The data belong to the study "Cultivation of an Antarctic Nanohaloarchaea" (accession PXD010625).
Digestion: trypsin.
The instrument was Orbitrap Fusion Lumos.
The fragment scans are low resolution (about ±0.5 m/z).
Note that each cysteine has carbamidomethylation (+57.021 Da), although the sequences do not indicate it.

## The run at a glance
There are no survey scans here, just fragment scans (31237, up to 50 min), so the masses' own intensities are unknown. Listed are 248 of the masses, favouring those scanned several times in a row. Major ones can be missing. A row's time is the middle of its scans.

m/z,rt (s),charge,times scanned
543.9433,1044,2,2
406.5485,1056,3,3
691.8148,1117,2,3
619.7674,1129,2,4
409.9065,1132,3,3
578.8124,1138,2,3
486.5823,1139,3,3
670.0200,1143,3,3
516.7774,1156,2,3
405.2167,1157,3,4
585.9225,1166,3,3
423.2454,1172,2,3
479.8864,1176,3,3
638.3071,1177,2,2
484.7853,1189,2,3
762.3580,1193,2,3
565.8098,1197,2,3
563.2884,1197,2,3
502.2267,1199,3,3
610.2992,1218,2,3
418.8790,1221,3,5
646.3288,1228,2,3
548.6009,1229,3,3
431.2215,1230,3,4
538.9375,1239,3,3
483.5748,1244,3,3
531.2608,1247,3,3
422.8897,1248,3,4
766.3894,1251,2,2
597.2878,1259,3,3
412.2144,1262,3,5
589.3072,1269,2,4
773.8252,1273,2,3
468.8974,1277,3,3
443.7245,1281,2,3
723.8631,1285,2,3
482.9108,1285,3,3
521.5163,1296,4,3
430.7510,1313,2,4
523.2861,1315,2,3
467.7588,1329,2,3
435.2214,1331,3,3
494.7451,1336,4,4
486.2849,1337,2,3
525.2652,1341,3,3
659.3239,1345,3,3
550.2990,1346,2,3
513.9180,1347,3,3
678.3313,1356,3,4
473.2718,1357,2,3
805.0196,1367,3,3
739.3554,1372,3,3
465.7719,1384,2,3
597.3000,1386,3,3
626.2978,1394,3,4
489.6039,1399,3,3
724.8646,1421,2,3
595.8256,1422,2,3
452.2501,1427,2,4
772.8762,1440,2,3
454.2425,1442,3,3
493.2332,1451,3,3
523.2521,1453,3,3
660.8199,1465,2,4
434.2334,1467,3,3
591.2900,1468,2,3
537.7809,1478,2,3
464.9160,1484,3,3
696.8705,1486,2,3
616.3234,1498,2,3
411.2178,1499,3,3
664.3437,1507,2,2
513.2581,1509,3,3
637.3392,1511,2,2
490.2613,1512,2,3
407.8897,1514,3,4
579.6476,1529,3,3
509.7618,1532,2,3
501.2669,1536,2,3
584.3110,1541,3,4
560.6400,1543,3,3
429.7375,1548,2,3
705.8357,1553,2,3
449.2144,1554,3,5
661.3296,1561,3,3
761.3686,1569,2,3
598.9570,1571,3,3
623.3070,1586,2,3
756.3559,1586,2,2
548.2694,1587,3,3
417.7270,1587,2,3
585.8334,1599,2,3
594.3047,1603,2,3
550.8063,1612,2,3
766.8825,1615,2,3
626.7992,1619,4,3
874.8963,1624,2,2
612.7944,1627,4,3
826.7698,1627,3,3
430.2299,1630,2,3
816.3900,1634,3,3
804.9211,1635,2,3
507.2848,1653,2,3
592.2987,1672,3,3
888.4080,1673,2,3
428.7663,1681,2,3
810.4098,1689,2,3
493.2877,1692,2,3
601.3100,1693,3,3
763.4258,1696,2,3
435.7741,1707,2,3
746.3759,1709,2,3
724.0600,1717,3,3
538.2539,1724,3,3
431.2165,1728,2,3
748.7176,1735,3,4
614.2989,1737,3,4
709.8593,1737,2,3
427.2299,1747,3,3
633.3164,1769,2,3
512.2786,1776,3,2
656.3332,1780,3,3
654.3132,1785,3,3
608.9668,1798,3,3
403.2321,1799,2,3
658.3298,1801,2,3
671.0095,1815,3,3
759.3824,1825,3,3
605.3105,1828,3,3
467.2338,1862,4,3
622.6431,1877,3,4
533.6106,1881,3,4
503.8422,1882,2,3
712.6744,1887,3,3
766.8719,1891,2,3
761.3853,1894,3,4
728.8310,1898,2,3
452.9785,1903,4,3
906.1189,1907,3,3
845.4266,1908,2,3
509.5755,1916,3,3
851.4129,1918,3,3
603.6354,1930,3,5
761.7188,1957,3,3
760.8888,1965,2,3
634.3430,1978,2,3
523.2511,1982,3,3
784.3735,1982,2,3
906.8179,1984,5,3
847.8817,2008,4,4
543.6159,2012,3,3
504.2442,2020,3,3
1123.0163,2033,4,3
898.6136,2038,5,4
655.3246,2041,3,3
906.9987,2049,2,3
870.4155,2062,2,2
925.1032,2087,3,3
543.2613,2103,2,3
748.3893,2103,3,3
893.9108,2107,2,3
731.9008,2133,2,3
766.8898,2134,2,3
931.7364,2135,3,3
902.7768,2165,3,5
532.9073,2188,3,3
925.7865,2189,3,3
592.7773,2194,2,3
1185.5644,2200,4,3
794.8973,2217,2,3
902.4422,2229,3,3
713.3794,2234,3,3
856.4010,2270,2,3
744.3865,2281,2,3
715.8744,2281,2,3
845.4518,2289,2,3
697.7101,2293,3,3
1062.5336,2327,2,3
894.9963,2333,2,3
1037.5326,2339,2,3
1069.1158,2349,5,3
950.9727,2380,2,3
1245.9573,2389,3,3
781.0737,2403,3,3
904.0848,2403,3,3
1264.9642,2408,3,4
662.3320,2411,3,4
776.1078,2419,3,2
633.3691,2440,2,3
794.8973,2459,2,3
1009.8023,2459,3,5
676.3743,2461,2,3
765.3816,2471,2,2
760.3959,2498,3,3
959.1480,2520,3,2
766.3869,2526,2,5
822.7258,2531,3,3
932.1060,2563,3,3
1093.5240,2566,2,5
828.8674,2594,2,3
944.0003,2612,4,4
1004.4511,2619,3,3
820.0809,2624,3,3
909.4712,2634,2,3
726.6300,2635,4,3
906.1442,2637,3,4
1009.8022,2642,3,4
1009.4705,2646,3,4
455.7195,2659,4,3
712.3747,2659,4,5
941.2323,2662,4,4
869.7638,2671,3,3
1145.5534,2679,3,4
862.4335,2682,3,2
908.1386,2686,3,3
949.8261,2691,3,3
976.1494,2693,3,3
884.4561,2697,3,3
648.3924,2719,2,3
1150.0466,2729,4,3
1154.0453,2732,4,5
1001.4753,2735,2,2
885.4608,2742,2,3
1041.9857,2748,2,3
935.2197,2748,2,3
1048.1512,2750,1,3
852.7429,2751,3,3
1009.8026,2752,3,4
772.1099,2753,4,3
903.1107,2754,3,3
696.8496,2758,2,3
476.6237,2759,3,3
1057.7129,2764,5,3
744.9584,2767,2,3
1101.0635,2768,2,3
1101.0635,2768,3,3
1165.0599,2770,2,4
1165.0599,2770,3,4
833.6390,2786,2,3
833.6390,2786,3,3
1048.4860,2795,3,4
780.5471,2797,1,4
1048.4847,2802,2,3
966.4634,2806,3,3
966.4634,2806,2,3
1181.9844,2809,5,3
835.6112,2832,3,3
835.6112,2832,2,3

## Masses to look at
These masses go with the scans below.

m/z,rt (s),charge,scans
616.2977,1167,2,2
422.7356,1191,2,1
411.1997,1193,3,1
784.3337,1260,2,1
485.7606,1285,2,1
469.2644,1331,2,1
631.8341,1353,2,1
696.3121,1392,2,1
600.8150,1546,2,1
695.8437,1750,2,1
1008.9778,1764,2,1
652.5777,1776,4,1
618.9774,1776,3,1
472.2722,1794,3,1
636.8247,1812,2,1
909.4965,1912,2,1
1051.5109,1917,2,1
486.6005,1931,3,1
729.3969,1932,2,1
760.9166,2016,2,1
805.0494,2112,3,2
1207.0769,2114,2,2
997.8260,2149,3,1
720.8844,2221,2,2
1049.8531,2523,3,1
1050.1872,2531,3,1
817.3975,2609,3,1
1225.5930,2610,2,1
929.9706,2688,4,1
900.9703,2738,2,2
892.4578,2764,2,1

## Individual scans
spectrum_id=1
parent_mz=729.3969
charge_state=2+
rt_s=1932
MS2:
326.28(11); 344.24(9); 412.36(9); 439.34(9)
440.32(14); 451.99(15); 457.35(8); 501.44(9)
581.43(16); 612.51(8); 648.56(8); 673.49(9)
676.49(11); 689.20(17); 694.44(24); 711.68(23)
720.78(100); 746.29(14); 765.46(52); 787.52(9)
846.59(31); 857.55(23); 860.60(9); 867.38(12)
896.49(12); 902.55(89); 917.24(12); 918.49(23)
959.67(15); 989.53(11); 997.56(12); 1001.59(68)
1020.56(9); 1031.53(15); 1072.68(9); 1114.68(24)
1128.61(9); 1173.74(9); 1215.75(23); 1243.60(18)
Identified fragments: 720.78 (p-H2O++), 902.55 (y8), 1001.59 (y9), 765.46 (y7), 694.44 (y6), 1114.68 (y10), 1215.75 (y11), 581.43 (y5), 451.99 (y8++), 440.32 (b4-NH3), 326.28 (b3-H2O), 344.24 (b3), 439.34 (b4-H2O or b8++), 501.44 (y9++), 860.60 (b8-NH3), 457.35 (b4)
Assignment: QNTIVHALFTTGR
Conf.: confident

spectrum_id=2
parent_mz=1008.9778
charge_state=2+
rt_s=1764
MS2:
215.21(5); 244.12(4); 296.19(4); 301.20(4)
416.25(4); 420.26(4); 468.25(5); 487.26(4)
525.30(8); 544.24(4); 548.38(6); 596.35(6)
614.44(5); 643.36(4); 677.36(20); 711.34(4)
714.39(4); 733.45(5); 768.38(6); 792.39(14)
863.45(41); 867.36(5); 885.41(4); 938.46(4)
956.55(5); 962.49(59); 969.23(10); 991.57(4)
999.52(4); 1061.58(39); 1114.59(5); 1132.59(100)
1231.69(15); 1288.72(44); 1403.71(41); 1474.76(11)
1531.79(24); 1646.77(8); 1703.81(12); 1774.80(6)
Identified fragments: 1132.59 (y11), 962.49 (y9), 1288.72 (y13), 863.45 (y8), 1403.71 (y14), 1061.58 (y10), 1531.79 (y16), 677.36 (y6), 1231.69 (y12), 792.39 (y7), 1703.81 (y18), 1474.76 (y15), 525.30 (b6-H2O), 1646.77 (y17), 768.38 (b9-H2O), 1774.80 (y19), 548.38 (y5), 596.35 (b7-H2O), 468.25 (b5-H2O), 867.36 (b10-H2O), 956.55 (b11), 614.44 (b7), 1114.59 (y11-H2O), 215.21 (a2), 938.46 (b11-H2O), 244.12 (y2-H2O), 420.26 (y4), 885.41 (b10), 711.34 (b8-H2O), 301.20 (y3-H2O), 296.19 (b3-H2O)
Assignment: ELAGDGADGVAVVADEQTGSR
Conf.: confident

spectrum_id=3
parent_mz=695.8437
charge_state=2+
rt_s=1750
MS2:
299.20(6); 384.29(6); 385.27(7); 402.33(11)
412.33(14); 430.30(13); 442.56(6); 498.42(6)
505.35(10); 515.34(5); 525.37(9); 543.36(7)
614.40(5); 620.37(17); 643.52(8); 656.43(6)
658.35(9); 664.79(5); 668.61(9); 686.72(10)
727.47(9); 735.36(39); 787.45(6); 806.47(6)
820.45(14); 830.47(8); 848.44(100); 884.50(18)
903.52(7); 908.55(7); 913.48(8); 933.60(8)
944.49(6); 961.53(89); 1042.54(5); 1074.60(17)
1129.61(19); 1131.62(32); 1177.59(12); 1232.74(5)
Identified fragments: 848.44 (y7), 961.53 (y8), 735.36 (y6), 1131.62 (y10), 1074.60 (y9), 620.37 (y5), 412.33 (b5-H2O), 430.30 (b5), 402.33 (a5), 505.35 (y4), 686.72 (p-H2O++), 525.37 (b6-H2O), 830.47 (y7-H2O), 543.36 (b6), 299.20 (b4-H2O), 656.43 (b7), 944.49 (y8-NH3), 1232.74 (y11), 515.34 (a6)
Assignment: TGTGLILDDNSER
Conf.: confident

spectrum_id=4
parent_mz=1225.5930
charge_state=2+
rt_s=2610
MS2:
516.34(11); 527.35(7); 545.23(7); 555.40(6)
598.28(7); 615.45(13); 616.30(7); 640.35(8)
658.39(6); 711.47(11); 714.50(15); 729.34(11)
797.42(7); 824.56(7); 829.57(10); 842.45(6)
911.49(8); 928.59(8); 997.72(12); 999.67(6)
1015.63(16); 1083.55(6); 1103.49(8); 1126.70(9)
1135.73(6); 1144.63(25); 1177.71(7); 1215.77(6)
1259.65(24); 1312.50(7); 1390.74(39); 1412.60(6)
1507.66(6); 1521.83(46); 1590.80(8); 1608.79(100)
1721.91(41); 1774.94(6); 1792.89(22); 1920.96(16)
Identified fragments: 1608.79 (y14), 1521.83 (y13), 1721.91 (y15), 1390.74 (y12), 1144.63 (y10), 1259.65 (y11), 1792.89 (y16), 1015.63 (y9), 714.50 (y6), 615.45 (y5), 997.72 (y9-H2O), 516.34 (y4), 711.47 (b8-H2O), 729.34 (b8), 829.57 (y7), 1126.70 (y10-H2O), 911.49 (b10-H2O), 928.59 (y8), 640.35 (b7-H2O), 1590.80 (y14-H2O), 824.56 (b9-H2O), 616.30 (y5 M+1), 598.28 (y5-NH3), 1774.94 (y16-H2O), 658.39 (b7), 842.45 (b9)
Assignment: IATGGEEALSMMDESVDVVLLDR
Conf.: confident

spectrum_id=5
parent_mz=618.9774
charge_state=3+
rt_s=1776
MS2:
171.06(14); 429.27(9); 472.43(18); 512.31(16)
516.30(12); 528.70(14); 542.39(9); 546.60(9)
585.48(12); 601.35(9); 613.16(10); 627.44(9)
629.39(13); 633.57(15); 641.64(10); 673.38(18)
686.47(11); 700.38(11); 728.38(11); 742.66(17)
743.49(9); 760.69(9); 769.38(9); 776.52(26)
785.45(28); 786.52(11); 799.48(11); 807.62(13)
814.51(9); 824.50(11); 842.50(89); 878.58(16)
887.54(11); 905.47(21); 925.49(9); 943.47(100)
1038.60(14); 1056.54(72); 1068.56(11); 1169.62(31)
Identified fragments: 943.47 (y9), 842.50 (y8), 1056.54 (y10), 1169.62 (y11), 785.45 (y7), 776.52 (b16++), 472.43 (y9++), 878.58 (y17++), 512.31 (y4), 171.06 (b2), 528.70 (y10++), 807.62 (y15++), 585.48 (y11++), 728.38 (y6), 686.47 (b7), 799.48 (b8), 786.52 (y7 M+1), 824.50 (y8-H2O), 613.16 (p-H2O+++), 627.44 (y5), 925.49 (y9-H2O)
Assignment: VAAESDLLLTGGTDAHER
Conf.: confident

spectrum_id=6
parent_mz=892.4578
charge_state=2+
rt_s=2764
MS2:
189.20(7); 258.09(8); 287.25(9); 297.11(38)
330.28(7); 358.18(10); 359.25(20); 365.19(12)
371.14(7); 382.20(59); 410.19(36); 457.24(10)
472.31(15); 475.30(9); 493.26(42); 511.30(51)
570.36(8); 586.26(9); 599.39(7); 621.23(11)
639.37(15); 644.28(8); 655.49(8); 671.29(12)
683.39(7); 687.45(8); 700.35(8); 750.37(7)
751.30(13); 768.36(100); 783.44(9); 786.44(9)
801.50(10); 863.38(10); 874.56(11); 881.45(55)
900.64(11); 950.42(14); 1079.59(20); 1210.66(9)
Identified fragments: 768.36 (b7), 382.20 (a4), 881.45 (b8), 511.30 (b5), 493.26 (b5-H2O), 297.11 (b3), 410.19 (b4), 1079.59 (b10-H2O), 639.37 (b6), 950.42 (b9-H2O), 751.30 (b7-NH3), 621.23 (b6-H2O), 863.38 (b8-H2O), 457.24 (y6-H2O), 1210.66 (b11), 475.30 (y6), 687.45 (y8), 189.20 (y2), 371.14 (y5-NH3), 750.37 (b7-H2O)
Assignment: (pyro)-QANITQEISEIVSGAAAV
Conf.: confident

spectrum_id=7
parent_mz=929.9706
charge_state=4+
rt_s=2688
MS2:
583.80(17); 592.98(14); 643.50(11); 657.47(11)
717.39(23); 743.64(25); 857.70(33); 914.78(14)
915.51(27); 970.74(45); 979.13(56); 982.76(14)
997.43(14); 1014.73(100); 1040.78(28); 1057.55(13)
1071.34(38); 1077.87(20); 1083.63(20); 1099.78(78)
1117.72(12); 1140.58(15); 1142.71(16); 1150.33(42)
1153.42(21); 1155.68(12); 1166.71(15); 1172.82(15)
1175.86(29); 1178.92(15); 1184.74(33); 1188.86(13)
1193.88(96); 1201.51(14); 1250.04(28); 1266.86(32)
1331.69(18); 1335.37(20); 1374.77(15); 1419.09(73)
Identified fragments: 970.74 (y9), 857.70 (y8), 1175.86 (b23++), 1331.69 (y27++), 1142.71 (y11), 997.43 (b19++)
Assignment: IVTIHECDSGEASSATTPHPATSPKATLAIFQPPGK
Conf.: probable

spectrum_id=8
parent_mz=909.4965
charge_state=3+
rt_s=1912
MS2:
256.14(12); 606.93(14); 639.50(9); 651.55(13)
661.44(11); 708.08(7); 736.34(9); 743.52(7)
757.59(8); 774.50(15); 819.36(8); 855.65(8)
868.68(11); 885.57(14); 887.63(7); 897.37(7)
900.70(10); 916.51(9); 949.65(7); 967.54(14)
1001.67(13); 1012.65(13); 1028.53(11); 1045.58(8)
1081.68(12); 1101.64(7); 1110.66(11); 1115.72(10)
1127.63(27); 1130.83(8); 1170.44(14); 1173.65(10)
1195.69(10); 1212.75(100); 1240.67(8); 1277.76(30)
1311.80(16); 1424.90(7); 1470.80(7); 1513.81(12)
Identified fragments: no assignments
Assignment: no confident match

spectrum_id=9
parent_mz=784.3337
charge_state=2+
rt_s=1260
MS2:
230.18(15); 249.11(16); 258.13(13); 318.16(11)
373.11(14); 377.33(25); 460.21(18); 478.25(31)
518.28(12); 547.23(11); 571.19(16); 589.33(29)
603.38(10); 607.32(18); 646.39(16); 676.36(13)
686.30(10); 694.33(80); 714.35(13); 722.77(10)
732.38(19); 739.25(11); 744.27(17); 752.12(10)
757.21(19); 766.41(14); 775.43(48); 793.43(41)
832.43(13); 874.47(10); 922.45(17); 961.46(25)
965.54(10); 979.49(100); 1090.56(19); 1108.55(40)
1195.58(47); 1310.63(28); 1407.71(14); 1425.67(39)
Identified fragments: 979.49 (y9), 694.33 (y6), 775.43 (p-H2O++), 1195.58 (y11), 793.43 (y7), 1108.55 (y10), 1425.67 (y13), 478.25 (y4), 589.33 (b6 or y5-H2O), 1310.63 (y12), 377.33 (y3), 961.46 (b10), 1090.56 (y10-H2O or b11), 607.32 (y5), 460.21 (b5), 922.45 (y8), 571.19 (b6-H2O), 646.39 (b7), 249.11 (y2), 230.18 (a3), 373.11 (b4), 1407.71 (y13-H2O), 258.13 (b3), 676.36 (y6-H2O), 874.47 (b9)
Assignment: AADDSEGEVSETKTE
Conf.: confident

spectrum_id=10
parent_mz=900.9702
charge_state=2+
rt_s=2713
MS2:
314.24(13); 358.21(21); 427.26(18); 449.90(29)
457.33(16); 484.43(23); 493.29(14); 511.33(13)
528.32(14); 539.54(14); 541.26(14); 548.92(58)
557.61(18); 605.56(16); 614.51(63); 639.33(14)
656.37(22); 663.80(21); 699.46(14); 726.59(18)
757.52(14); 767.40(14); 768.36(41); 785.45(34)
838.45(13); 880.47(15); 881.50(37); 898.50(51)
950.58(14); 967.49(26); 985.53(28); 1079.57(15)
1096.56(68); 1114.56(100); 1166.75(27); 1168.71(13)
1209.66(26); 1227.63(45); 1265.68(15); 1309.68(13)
Relative to scan 6, this peptide measures about 17.02 Da heavier. Moved by the same mass: scan 6's b3 to 314.24, b4 to 427.26, b5 to 528.32, b6 to 656.37, b7 to 785.45.
Identified fragments: 1114.56 (b10), 1096.56 (b10-H2O), 898.50 (b8), 1227.63 (b11), 768.36 (b7-NH3), 881.50 (b8-NH3), 785.45 (b7), 985.53 (b9), 1209.66 (b11-H2O), 967.49 (b9-H2O), 656.37 (b6), 427.26 (b4), 457.33 (y6-H2O), 880.47 (b8-H2O), 639.33 (b6-NH3), 528.32 (b5), 767.40 (b7-H2O), 511.33 (b5-NH3), 314.24 (b3), 1309.68 (b12-NH3)
Assignment: QANITQEISEIVSGAAAV
Conf.: confident

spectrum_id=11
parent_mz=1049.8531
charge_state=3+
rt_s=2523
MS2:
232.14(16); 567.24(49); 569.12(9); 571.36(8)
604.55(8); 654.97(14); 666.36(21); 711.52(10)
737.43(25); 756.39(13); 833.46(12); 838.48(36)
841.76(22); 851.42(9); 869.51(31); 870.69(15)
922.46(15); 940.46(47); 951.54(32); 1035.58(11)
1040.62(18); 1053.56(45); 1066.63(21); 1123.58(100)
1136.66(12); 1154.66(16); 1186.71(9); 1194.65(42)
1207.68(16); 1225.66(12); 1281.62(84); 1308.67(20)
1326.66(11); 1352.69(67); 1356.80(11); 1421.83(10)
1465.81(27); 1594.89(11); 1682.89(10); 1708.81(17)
Identified fragments: 1123.58 (y11), 1281.62 (y13), 1352.69 (y14), 567.24 (y5), 940.46 (b9), 1053.56 (b10), 1194.65 (y12), 838.48 (y8), 951.54 (y9), 869.51 (b8), 1465.81 (y15), 737.43 (y7), 841.76 (b16++), 1066.63 (y10), 666.36 (y6), 1308.67 (b13-H2O), 1708.81 (y17), 1154.66 (b11), 232.14 (y2), 1207.68 (b12-H2O), 922.46 (b9-H2O), 870.69 (b8 M+1), 756.39 (b7), 1225.66 (b12), 1136.66 (b11-H2O), 1035.58 (b10-H2O), 1326.66 (b13), 1594.89 (y16), 1682.89 (b16), 1421.83 (b14-H2O), 711.52 (b14-H2O++), 851.42 (b8-H2O), 604.55 (b12-H2O++)
Assignment: ETHTTGELAITATLNELASAGDLTAVGYDGR
Conf.: confident

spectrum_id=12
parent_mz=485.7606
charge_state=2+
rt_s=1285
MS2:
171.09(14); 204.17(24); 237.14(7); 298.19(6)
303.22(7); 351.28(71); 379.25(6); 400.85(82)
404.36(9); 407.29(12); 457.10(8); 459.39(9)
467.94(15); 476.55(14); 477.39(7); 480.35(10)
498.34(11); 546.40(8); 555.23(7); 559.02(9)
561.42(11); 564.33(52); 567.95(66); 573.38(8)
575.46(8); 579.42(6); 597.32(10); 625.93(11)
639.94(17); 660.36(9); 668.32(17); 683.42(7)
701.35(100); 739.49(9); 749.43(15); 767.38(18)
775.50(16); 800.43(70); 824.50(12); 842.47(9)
Identified fragments: 701.35 (y6), 400.85 (y7++), 351.28 (y6++), 800.43 (y7), 564.33 (y5), 204.17 (y2), 767.38 (b7), 668.32 (b6), 749.43 (b7-H2O), 171.09 (b2), 407.29 (b4), 824.50 (b8), 404.36 (y4), 546.40 (y5-H2O), 303.22 (y3), 683.42 (y6-H2O), 379.25 (a4)
Assignment: GIVHCTVGK
Conf.: confident

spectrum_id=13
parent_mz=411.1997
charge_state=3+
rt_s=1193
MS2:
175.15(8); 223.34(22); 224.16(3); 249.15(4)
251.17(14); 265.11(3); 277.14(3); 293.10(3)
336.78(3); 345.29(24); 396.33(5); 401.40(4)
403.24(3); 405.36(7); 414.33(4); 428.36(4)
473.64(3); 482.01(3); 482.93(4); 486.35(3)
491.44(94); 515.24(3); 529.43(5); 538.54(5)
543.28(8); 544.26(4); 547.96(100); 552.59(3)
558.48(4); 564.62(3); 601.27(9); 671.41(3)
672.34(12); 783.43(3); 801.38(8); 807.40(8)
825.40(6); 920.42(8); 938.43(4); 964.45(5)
Identified fragments: 547.96 (y9++), 491.44 (y8++), 345.29 (y6++), 251.17 (b2), 672.34 (y6-NH3), 601.27 (y5-NH3), 175.15 (y1), 801.38 (y7-NH3), 543.28 (b4), 405.36 (p-H2O+++), 964.45 (y8-NH3), 529.43 (b9++), 414.33 (b3), 671.41 (b6)
Assignment: HLYEAGDRDR
Conf.: confident

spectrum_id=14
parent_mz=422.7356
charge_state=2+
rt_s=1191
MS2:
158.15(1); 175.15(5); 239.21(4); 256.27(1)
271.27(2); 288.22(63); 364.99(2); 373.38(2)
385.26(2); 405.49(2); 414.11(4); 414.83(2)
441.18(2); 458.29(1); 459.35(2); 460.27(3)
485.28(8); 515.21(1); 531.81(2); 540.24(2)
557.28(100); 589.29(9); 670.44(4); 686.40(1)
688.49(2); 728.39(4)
Identified fragments: 557.28 (b5), 288.22 (y2), 589.29 (y5), 175.15 (y1), 728.39 (y6-NH3), 239.21 (b2-NH3), 670.44 (b6), 460.27 (y4), 540.24 (b5-NH3), 271.27 (y2-NH3)
Assignment: VREGDLR
Conf.: likely

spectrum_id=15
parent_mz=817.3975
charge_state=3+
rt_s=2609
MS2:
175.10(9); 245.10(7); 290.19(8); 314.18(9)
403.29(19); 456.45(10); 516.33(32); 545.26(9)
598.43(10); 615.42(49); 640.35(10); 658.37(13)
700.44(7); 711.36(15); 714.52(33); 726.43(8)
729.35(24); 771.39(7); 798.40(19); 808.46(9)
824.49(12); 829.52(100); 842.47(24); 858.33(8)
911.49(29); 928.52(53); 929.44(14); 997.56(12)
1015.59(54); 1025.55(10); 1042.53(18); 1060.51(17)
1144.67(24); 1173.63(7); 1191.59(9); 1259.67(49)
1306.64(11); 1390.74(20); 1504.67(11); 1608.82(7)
The same neutral mass as scan 4, in a different charge state and at about the same time. Recurring here: that scan's y6, y7, y8, y9, y10, y11, y12 and y14.
Identified fragments: 829.52 (y7), 1015.59 (y9), 928.52 (y8), 615.42 (y5), 1259.67 (y11), 714.52 (y6), 516.33 (y4), 911.49 (b10-H2O), 1144.67 (y10), 729.35 (b8), 842.47 (b9), 1390.74 (y12), 403.29 (y3), 1042.53 (b11-H2O), 1060.51 (b11), 711.36 (b8-H2O), 658.37 (b7), 824.49 (b9-H2O), 997.56 (y9-H2O), 1504.67 (b15-H2O or y13-NH3), 1306.64 (b13), 598.43 (y5-NH3), 640.35 (b7-H2O), 1191.59 (b12), 175.10 (y1), 290.19 (y2), 1608.82 (y14), 1173.63 (b12-H2O)
Assignment: IATGGEEALSMMDESVDVVLLDR
Conf.: confident

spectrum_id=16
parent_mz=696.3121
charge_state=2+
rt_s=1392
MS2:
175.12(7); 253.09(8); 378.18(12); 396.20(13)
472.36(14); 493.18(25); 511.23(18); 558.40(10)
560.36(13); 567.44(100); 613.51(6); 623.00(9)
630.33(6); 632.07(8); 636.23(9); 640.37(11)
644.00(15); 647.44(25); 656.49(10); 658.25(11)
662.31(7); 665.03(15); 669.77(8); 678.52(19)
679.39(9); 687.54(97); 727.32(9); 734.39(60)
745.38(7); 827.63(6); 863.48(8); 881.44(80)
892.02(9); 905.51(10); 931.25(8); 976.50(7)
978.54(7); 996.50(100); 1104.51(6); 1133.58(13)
Identified fragments: 567.44 (y11++), 996.50 (y10), 687.54 (p-H2O++), 881.44 (y9), 734.39 (y8), 647.44 (y7), 493.18 (b4-H2O), 511.23 (b4), 396.20 (b3), 1133.58 (y11), 560.36 (y6), 378.18 (b3-H2O), 640.37 (b5-H2O), 658.25 (b5), 558.40 (y11-H2O++), 623.00 (y12-H2O++), 727.32 (b6-H2O), 863.48 (y9-H2O), 632.07 (y12++), 745.38 (b6), 175.12 (y1), 978.54 (y10-H2O), 976.50 (b9), 1104.51 (b11)
Assignment: EEHDFSSSGGAIR
Conf.: confident

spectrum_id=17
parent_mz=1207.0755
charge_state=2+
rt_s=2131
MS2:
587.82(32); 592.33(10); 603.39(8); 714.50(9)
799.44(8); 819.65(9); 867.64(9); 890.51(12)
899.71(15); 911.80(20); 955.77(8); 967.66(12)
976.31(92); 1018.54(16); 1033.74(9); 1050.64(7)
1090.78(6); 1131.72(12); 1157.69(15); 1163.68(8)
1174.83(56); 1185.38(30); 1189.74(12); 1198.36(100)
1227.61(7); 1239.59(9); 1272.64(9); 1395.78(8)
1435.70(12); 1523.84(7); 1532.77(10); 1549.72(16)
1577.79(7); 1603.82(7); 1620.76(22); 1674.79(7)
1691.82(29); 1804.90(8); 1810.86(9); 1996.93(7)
Identified fragments: 1198.36 (p-H2O++), 976.31 (y15++), 1174.83 (y8), 1691.82 (y13-NH3), 1620.76 (y12-NH3), 911.80 (y14++), 1018.54 (y7), 1549.72 (y11-NH3), 1157.69 (y8-NH3), 1435.70 (y10-NH3), 890.51 (y6), 592.33 (b5), 1272.64 (y9-NH3), 1810.86 (b15), 1033.74 (y16++), 1239.59 (b11), 819.65 (y12++), 603.39 (y4), 1804.90 (y14-NH3), 1395.78 (b12), 1996.93 (b16), 1523.84 (b13)
Assignment: YAIDEIAANYDRQTWWQNR
Conf.: confident

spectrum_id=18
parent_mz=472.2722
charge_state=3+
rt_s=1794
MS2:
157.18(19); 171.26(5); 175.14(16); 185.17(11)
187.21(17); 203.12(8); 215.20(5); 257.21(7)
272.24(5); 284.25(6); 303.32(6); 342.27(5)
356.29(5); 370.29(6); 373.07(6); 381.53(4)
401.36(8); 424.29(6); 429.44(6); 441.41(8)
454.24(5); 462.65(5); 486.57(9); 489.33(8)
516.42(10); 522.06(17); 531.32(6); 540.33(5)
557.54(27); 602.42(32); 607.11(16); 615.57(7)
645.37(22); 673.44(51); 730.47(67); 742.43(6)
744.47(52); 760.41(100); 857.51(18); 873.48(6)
Identified fragments: 744.47 (y7), 673.44 (y6), 602.42 (y5), 557.54 (y11++), 157.18 (y1-H2O), 857.51 (y8), 522.06 (y10++), 187.21 (b4++), 175.14 (y1), 607.11 (y12++), 185.17 (b2-H2O), 486.57 (y9++), 203.12 (b2), 429.44 (y8++), 284.25 (b3-H2O), 303.32 (y2), 742.43 (b8), 540.33 (b6-H2O)
Assignment: TTVAANLAAGLQ(deam)KR
Conf.: probable

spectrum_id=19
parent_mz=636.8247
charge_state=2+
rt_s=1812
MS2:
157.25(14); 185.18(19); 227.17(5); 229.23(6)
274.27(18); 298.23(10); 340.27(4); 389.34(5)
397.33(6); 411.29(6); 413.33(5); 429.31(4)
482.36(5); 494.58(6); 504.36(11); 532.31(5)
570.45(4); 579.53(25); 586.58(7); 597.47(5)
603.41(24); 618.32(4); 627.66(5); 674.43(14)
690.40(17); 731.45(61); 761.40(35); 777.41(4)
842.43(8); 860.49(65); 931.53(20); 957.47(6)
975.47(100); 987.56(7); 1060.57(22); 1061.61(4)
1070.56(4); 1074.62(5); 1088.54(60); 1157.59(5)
Identified fragments: 975.47 (y9), 860.49 (y8), 731.45 (y7), 1088.54 (y10), 603.41 (y5), 185.18 (b2), 274.27 (y2), 157.25 (a2), 674.43 (y6), 504.36 (y4), 298.23 (b3), 842.43 (y8-H2O), 957.47 (y9-H2O), 389.34 (y3), 413.33 (b4)
Assignment: ALLDEGAVDDVR
Conf.: confident

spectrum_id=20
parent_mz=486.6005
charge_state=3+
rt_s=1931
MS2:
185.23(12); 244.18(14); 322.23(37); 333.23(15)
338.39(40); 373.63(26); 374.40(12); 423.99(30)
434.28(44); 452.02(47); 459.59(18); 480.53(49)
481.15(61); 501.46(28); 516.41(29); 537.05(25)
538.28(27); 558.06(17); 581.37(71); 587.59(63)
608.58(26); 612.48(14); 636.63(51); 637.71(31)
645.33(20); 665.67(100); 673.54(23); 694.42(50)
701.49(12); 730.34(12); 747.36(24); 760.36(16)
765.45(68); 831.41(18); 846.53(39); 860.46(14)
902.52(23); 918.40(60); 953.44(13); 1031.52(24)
Same neutral mass as scan 1, at another charge and at about the same time. Shared peaks include that scan's y5, y6, y7, y8, y8++ and y9++.
Identified fragments: 665.67 (y12++), 581.37 (y5), 765.45 (y7), 694.42 (y6), 480.53 (p-H2O+++), 452.02 (y8++), 434.28 (y4), 338.39 (b6-H2O++), 501.46 (y9++), 538.28 (b5-H2O), 608.58 (y11++), 747.36 (b7-NH3 or y7-H2O), 902.52 (y8), 558.06 (y10++), 333.23 (y3), 860.46 (b8-NH3)
Assignment: QNTIVHALFTTGR
Conf.: confident

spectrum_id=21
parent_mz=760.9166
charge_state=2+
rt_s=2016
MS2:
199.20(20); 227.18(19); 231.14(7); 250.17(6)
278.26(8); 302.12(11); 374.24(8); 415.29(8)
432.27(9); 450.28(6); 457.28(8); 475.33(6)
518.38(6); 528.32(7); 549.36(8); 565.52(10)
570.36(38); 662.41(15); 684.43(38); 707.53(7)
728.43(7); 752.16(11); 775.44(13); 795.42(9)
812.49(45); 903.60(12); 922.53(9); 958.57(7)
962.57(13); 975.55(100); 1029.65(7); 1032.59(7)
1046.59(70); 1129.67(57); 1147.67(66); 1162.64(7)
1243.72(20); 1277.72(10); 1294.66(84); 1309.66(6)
Identified fragments: 975.55 (y8), 1294.66 (y11), 1046.59 (y9), 1147.67 (y10), 1129.67 (y10-H2O), 812.49 (y7), 570.36 (y5), 684.43 (y6), 199.20 (a2), 227.18 (b2), 752.16 (p-H2O++), 565.52 (y10-H2O++), 1277.72 (y11-NH3), 795.42 (y7-NH3), 374.24 (b3), 457.28 (b4-H2O), 1029.65 (y9-NH3), 1162.64 (b10), 528.32 (b5-H2O), 958.57 (y8-NH3), 518.38 (a5), 475.33 (b4)
Assignment: LIFTAYQNPNLAR
Conf.: confident

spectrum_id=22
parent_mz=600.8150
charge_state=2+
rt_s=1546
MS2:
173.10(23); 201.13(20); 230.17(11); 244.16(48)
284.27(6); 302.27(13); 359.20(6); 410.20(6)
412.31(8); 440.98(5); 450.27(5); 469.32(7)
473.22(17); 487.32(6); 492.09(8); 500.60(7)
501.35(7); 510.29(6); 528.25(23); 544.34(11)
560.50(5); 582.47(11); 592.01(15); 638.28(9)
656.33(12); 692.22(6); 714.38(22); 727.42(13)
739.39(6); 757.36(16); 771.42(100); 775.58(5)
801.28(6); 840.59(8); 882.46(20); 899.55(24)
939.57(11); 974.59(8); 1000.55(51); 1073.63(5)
Identified fragments: 771.42 (y9), 1000.55 (y11), 244.16 (y2), 899.55 (y10), 173.10 (a2), 714.38 (y8), 201.13 (b2), 882.46 (y10-NH3), 473.22 (y5), 592.01 (p-H2O++), 302.27 (b3), 939.57 (b11-H2O), 582.47 (b6-H2O), 544.34 (y6), 412.31 (b4-H2O), 469.32 (b5-H2O), 359.20 (y3), 284.27 (b3-H2O), 487.32 (b5), 450.27 (y10++)
Assignment: SLTQGLGAGGDPK
Conf.: confident

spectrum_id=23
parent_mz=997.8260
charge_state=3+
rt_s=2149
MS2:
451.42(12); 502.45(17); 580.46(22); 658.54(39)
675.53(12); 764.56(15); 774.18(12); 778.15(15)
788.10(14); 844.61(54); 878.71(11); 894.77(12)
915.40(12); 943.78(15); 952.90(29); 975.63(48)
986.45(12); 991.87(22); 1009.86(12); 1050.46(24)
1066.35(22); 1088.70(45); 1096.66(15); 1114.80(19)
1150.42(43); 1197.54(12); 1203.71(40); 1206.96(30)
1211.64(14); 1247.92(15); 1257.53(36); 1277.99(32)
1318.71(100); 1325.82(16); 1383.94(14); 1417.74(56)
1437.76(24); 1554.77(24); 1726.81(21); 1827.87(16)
Identified fragments: 1318.71 (y11), 1417.74 (y12), 844.61 (y7), 975.63 (y8), 1088.70 (y9), 1150.42 (y21++), 1203.71 (y10), 658.54 (y6), 1257.53 (y23++), 1206.96 (y22++), 952.90 (b18++), 1554.77 (y13), 1050.46 (y19++), 1437.76 (b14), 580.46 (b5), 1726.81 (y15), 1114.80 (y20++), 502.45 (y4), 1827.87 (y16), 1325.82 (y24++), 943.78 (b18-H2O++), 764.56 (b7), 778.15 (y13++), 788.10 (b15++), 451.42 (a4), 675.53 (b6-H2O)
Assignment: LIDHTLAETGLTGDHVDDLMWGVAQQR
Conf.: confident

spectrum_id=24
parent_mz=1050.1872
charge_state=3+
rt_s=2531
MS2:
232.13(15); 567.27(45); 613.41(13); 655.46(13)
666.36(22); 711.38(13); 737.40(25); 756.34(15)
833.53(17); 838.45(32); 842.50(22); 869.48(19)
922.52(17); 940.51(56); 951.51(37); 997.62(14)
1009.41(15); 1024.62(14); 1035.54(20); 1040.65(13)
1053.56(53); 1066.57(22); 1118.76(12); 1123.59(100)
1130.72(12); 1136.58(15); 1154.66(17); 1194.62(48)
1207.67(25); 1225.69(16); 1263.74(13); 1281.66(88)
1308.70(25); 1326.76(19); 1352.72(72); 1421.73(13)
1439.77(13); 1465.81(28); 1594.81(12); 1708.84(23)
Identified fragments: 1123.59 (y11), 1281.66 (y13), 1352.72 (y14), 940.51 (b9), 1053.56 (b10), 1194.62 (y12), 567.27 (y5), 951.51 (y9), 838.45 (y8), 1465.81 (y15), 1308.70 (b13-H2O), 1207.67 (b12-H2O), 737.40 (y7), 1708.84 (y17), 1066.57 (y10), 666.36 (y6), 1035.54 (b10-H2O), 1326.76 (b13), 869.48 (b8), 1154.66 (b11), 922.52 (b9-H2O), 1225.69 (b12), 232.13 (y2), 1136.58 (b11-H2O), 756.34 (b7), 997.62 (y20++), 613.41 (b12++), 1421.73 (b14-H2O), 1263.74 (y13-H2O), 1439.77 (b14), 1594.81 (y16)
Assignment: ETHTTGELAITATLNELASAGDLTAVGYDGR at M+1
Conf.: confident

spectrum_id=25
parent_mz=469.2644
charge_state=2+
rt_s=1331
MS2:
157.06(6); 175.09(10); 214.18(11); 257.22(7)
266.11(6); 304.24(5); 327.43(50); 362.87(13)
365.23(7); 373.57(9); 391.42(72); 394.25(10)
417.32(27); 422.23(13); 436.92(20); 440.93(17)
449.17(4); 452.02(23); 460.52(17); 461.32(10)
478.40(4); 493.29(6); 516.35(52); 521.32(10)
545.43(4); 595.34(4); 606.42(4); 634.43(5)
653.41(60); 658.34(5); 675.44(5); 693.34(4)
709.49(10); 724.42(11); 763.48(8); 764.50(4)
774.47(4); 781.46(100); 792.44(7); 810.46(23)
Identified fragments: 781.46 (y7), 391.42 (y7++), 653.41 (y5), 516.35 (y4), 327.43 (y5++), 417.32 (y3), 440.93 (y8++), 460.52 (p-H2O++), 422.23 (b5), 362.87 (y6++), 724.42 (y6), 214.18 (b3), 521.32 (b6), 394.25 (a5), 175.09 (y1), 763.48 (b8), 257.22 (a4), 493.29 (a6), 304.24 (y2), 634.43 (b7), 606.42 (a7)
Assignment: GVGAHVIER
Conf.: confident

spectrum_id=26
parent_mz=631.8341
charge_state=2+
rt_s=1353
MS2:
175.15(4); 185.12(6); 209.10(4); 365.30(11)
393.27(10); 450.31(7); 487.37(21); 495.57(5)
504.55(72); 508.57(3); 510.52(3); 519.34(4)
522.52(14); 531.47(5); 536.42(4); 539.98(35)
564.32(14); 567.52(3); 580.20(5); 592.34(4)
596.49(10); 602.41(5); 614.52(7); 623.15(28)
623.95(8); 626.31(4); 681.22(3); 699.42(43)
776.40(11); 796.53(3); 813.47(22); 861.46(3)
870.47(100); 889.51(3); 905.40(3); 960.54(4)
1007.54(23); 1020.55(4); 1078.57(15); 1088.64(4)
Identified fragments: 870.47 (y8), 504.55 (y9++), 699.42 (y6), 539.98 (y10++), 623.15 (p-H2O++), 1007.54 (y9), 813.47 (y7), 487.37 (y4), 1078.57 (y10), 564.32 (b6), 776.40 (b8), 365.30 (a4), 596.49 (y11++), 393.27 (b4), 450.31 (b5), 185.12 (b2), 602.41 (y5), 1088.64 (b11), 175.15 (y1), 960.54 (b10), 796.53 (y7-NH3), 861.46 (a9), 889.51 (b9)
Assignment: ALAHGNPDLAQR
Conf.: confident

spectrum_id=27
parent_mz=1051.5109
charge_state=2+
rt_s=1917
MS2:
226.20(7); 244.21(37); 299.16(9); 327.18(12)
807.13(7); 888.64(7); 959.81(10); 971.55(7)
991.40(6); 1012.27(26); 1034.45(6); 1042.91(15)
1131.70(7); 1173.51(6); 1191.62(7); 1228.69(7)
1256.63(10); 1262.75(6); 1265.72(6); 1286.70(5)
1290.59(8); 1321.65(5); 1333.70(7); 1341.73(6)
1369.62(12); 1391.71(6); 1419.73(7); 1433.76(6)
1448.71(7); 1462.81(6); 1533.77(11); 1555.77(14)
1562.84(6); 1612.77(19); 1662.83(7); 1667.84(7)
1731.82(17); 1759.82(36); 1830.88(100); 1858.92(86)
Identified fragments: 1830.88 (a16), 1858.92 (b16), 244.21 (y2), 1759.82 (b15), 1612.77 (b14), 1731.82 (a15), 1555.77 (b13), 1369.62 (b11), 327.18 (b2), 1533.77 (y14), 1256.63 (b10), 299.16 (a2), 1131.70 (y10), 888.64 (y16++), 1662.83 (y15), 971.55 (b8), 1333.70 (y12), 807.13 (b14++), 226.20 (y2-H2O), 1228.69 (y11-H2O), 1341.73 (a11), 1462.81 (y13)
Assignment: YYIEAESDREIGEGFVPK
Conf.: confident

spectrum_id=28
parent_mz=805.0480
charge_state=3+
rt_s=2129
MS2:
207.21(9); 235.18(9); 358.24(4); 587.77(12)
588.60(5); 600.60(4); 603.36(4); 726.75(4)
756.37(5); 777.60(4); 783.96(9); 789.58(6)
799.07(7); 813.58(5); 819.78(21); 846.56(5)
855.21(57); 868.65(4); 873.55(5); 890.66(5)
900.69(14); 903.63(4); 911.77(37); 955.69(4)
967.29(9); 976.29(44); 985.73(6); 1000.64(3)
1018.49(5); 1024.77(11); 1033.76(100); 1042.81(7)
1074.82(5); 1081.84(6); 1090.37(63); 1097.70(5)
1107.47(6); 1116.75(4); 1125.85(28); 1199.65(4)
Same neutral mass as scan 17, in a different charge state and at about the same time. Recurring here: that scan's y4, y7, y12++, y14++, y15++ and y16++.
Identified fragments: 1033.76 (y16++), 1090.37 (y17++), 855.21 (y13++), 976.29 (y15++), 911.77 (y14++), 1125.85 (y18++), 819.78 (y12++), 587.77 (y8++), 1024.77 (y16-H2O++), 235.18 (b2), 967.29 (y15-H2O++ or y15-NH3++), 207.21 (a2), 783.96 (y11++), 1107.47 (b10-NH3), 789.58 (y5), 873.55 (y6-NH3), 1018.49 (y7), 603.36 (y4), 726.75 (y10++)
Assignment: YAIDEIAANYDRQTWWQNR
Conf.: confident

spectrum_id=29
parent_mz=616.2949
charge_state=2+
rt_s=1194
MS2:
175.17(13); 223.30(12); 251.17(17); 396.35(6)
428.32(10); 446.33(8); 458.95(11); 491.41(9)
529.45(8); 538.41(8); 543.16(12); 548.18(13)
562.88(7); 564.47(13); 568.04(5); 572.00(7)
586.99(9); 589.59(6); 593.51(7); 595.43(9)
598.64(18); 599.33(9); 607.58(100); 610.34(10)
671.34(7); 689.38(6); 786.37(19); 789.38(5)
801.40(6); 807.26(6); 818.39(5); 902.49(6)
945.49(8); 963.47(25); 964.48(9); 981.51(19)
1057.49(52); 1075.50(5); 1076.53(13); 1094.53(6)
The same neutral mass as scan 13, in a different charge state and at about the same time. Recurring here: scan 13's b2, b4, b9++, y1 and y8++.
Identified fragments: 607.58 (p-H2O++), 1057.49 (b9), 963.47 (y8-H2O), 981.51 (y8), 786.37 (b7), 251.17 (b2), 175.17 (y1), 1076.53 (y9-H2O), 543.16 (b4), 223.30 (a2), 428.32 (y3-H2O), 491.41 (y8++), 529.45 (b9++), 446.33 (y3), 801.40 (y7-NH3), 689.38 (y6), 1094.53 (y9), 396.35 (b3-H2O), 818.39 (y7)
Assignment: HLYEAGDRDR
Conf.: confident

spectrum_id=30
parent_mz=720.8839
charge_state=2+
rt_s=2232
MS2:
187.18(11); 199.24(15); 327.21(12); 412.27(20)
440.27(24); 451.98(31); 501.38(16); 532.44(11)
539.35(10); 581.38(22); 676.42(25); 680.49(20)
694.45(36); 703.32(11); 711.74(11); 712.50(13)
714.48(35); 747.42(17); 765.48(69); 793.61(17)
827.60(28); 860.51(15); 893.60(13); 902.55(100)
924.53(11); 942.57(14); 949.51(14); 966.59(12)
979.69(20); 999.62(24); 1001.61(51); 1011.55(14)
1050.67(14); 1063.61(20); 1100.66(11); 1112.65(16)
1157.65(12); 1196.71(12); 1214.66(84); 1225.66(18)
Against scan 1, this peptide measures about 17.03 Da lighter. Recurring here: that scan's y5, y6, y7, y8, y8++, y9 and y9++. Shifted by that mass: that scan's b3 to 327.21, b4 to 440.27.
Identified fragments: 902.55 (y8), 765.48 (y7), 1001.61 (y9), 694.45 (y6), 451.98 (y8++), 676.42 (b6), 440.27 (b4), 581.38 (y5), 412.27 (a4), 747.42 (b7), 501.38 (y9++), 860.51 (b8), 327.21 (b3), 711.74 (p-H2O++), 539.35 (b5)
Assignment: (pyro)-QNTIVHALFTTGR
Conf.: confident

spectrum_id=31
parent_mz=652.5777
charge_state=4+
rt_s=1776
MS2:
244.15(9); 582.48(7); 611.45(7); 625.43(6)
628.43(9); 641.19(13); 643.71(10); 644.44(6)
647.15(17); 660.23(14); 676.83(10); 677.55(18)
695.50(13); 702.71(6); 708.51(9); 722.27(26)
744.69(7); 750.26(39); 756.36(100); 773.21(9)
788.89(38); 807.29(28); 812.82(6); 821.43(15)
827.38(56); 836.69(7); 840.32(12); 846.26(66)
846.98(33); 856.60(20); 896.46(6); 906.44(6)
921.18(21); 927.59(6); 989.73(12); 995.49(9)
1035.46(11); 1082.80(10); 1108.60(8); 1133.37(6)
Identified fragments: 846.26 (y23+++), 827.38 (b16++ or y22+++), 750.26 (y13++), 788.89 (y21+++), 722.27 (y19+++), 921.18 (y16++), 856.60 (y15++), 660.23 (y17+++), 641.19 (y11++), 989.73 (y17++), 676.83 (y12++), 1082.80 (y19++), 244.15 (b3), 995.49 (b10), 628.43 (b12++), 1108.60 (b11), 896.46 (b9), 1133.37 (y20++), 927.59 (b18++)
Assignment: AGDVTGEHEVLFAGNREAVELTHR
Conf.: confident

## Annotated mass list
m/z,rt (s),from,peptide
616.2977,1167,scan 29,HLYEAGDRDR
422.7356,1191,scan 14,VREGDLR (uncertain)
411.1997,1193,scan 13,HLYEAGDRDR
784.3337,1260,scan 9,AADDSEGEVSETKTE
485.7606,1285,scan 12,GIVHCTVGK
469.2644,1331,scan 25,GVGAHVIER
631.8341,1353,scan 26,ALAHGNPDLAQR
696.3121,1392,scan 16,EEHDFSSSGGAIR
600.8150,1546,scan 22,SLTQGLGAGGDPK
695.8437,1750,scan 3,TGTGLILDDNSER
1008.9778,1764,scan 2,ELAGDGADGVAVVADEQTGSR
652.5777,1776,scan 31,AGDVTGEHEVLFAGNREAVELTHR
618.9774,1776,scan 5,VAAESDLLLTGGTDAHER
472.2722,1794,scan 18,TTVAANLAAGLQ(deam)KR
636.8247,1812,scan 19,ALLDEGAVDDVR
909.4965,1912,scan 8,unlabelled
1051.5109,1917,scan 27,YYIEAESDREIGEGFVPK
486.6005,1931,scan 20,QNTIVHALFTTGR
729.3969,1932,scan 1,QNTIVHALFTTGR
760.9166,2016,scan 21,LIFTAYQNPNLAR
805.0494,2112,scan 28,YAIDEIAANYDRQTWWQNR
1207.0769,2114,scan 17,YAIDEIAANYDRQTWWQNR
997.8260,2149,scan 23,LIDHTLAETGLTGDHVDDLMWGVAQQR
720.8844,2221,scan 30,(pyro)-QNTIVHALFTTGR
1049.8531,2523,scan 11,ETHTTGELAITATLNELASAGDLTAVGYDGR
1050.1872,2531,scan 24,ETHTTGELAITATLNELASAGDLTAVGYDGR at M+1
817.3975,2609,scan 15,IATGGEEALSMMDESVDVVLLDR
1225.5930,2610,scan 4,IATGGEEALSMMDESVDVVLLDR
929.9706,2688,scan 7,IVTIHECDSGEASSATTPHPATSPKATLAIFQPPGK
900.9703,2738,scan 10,QANITQEISEIVSGAAAV
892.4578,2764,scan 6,(pyro)-QANITQEISEIVSGAAAV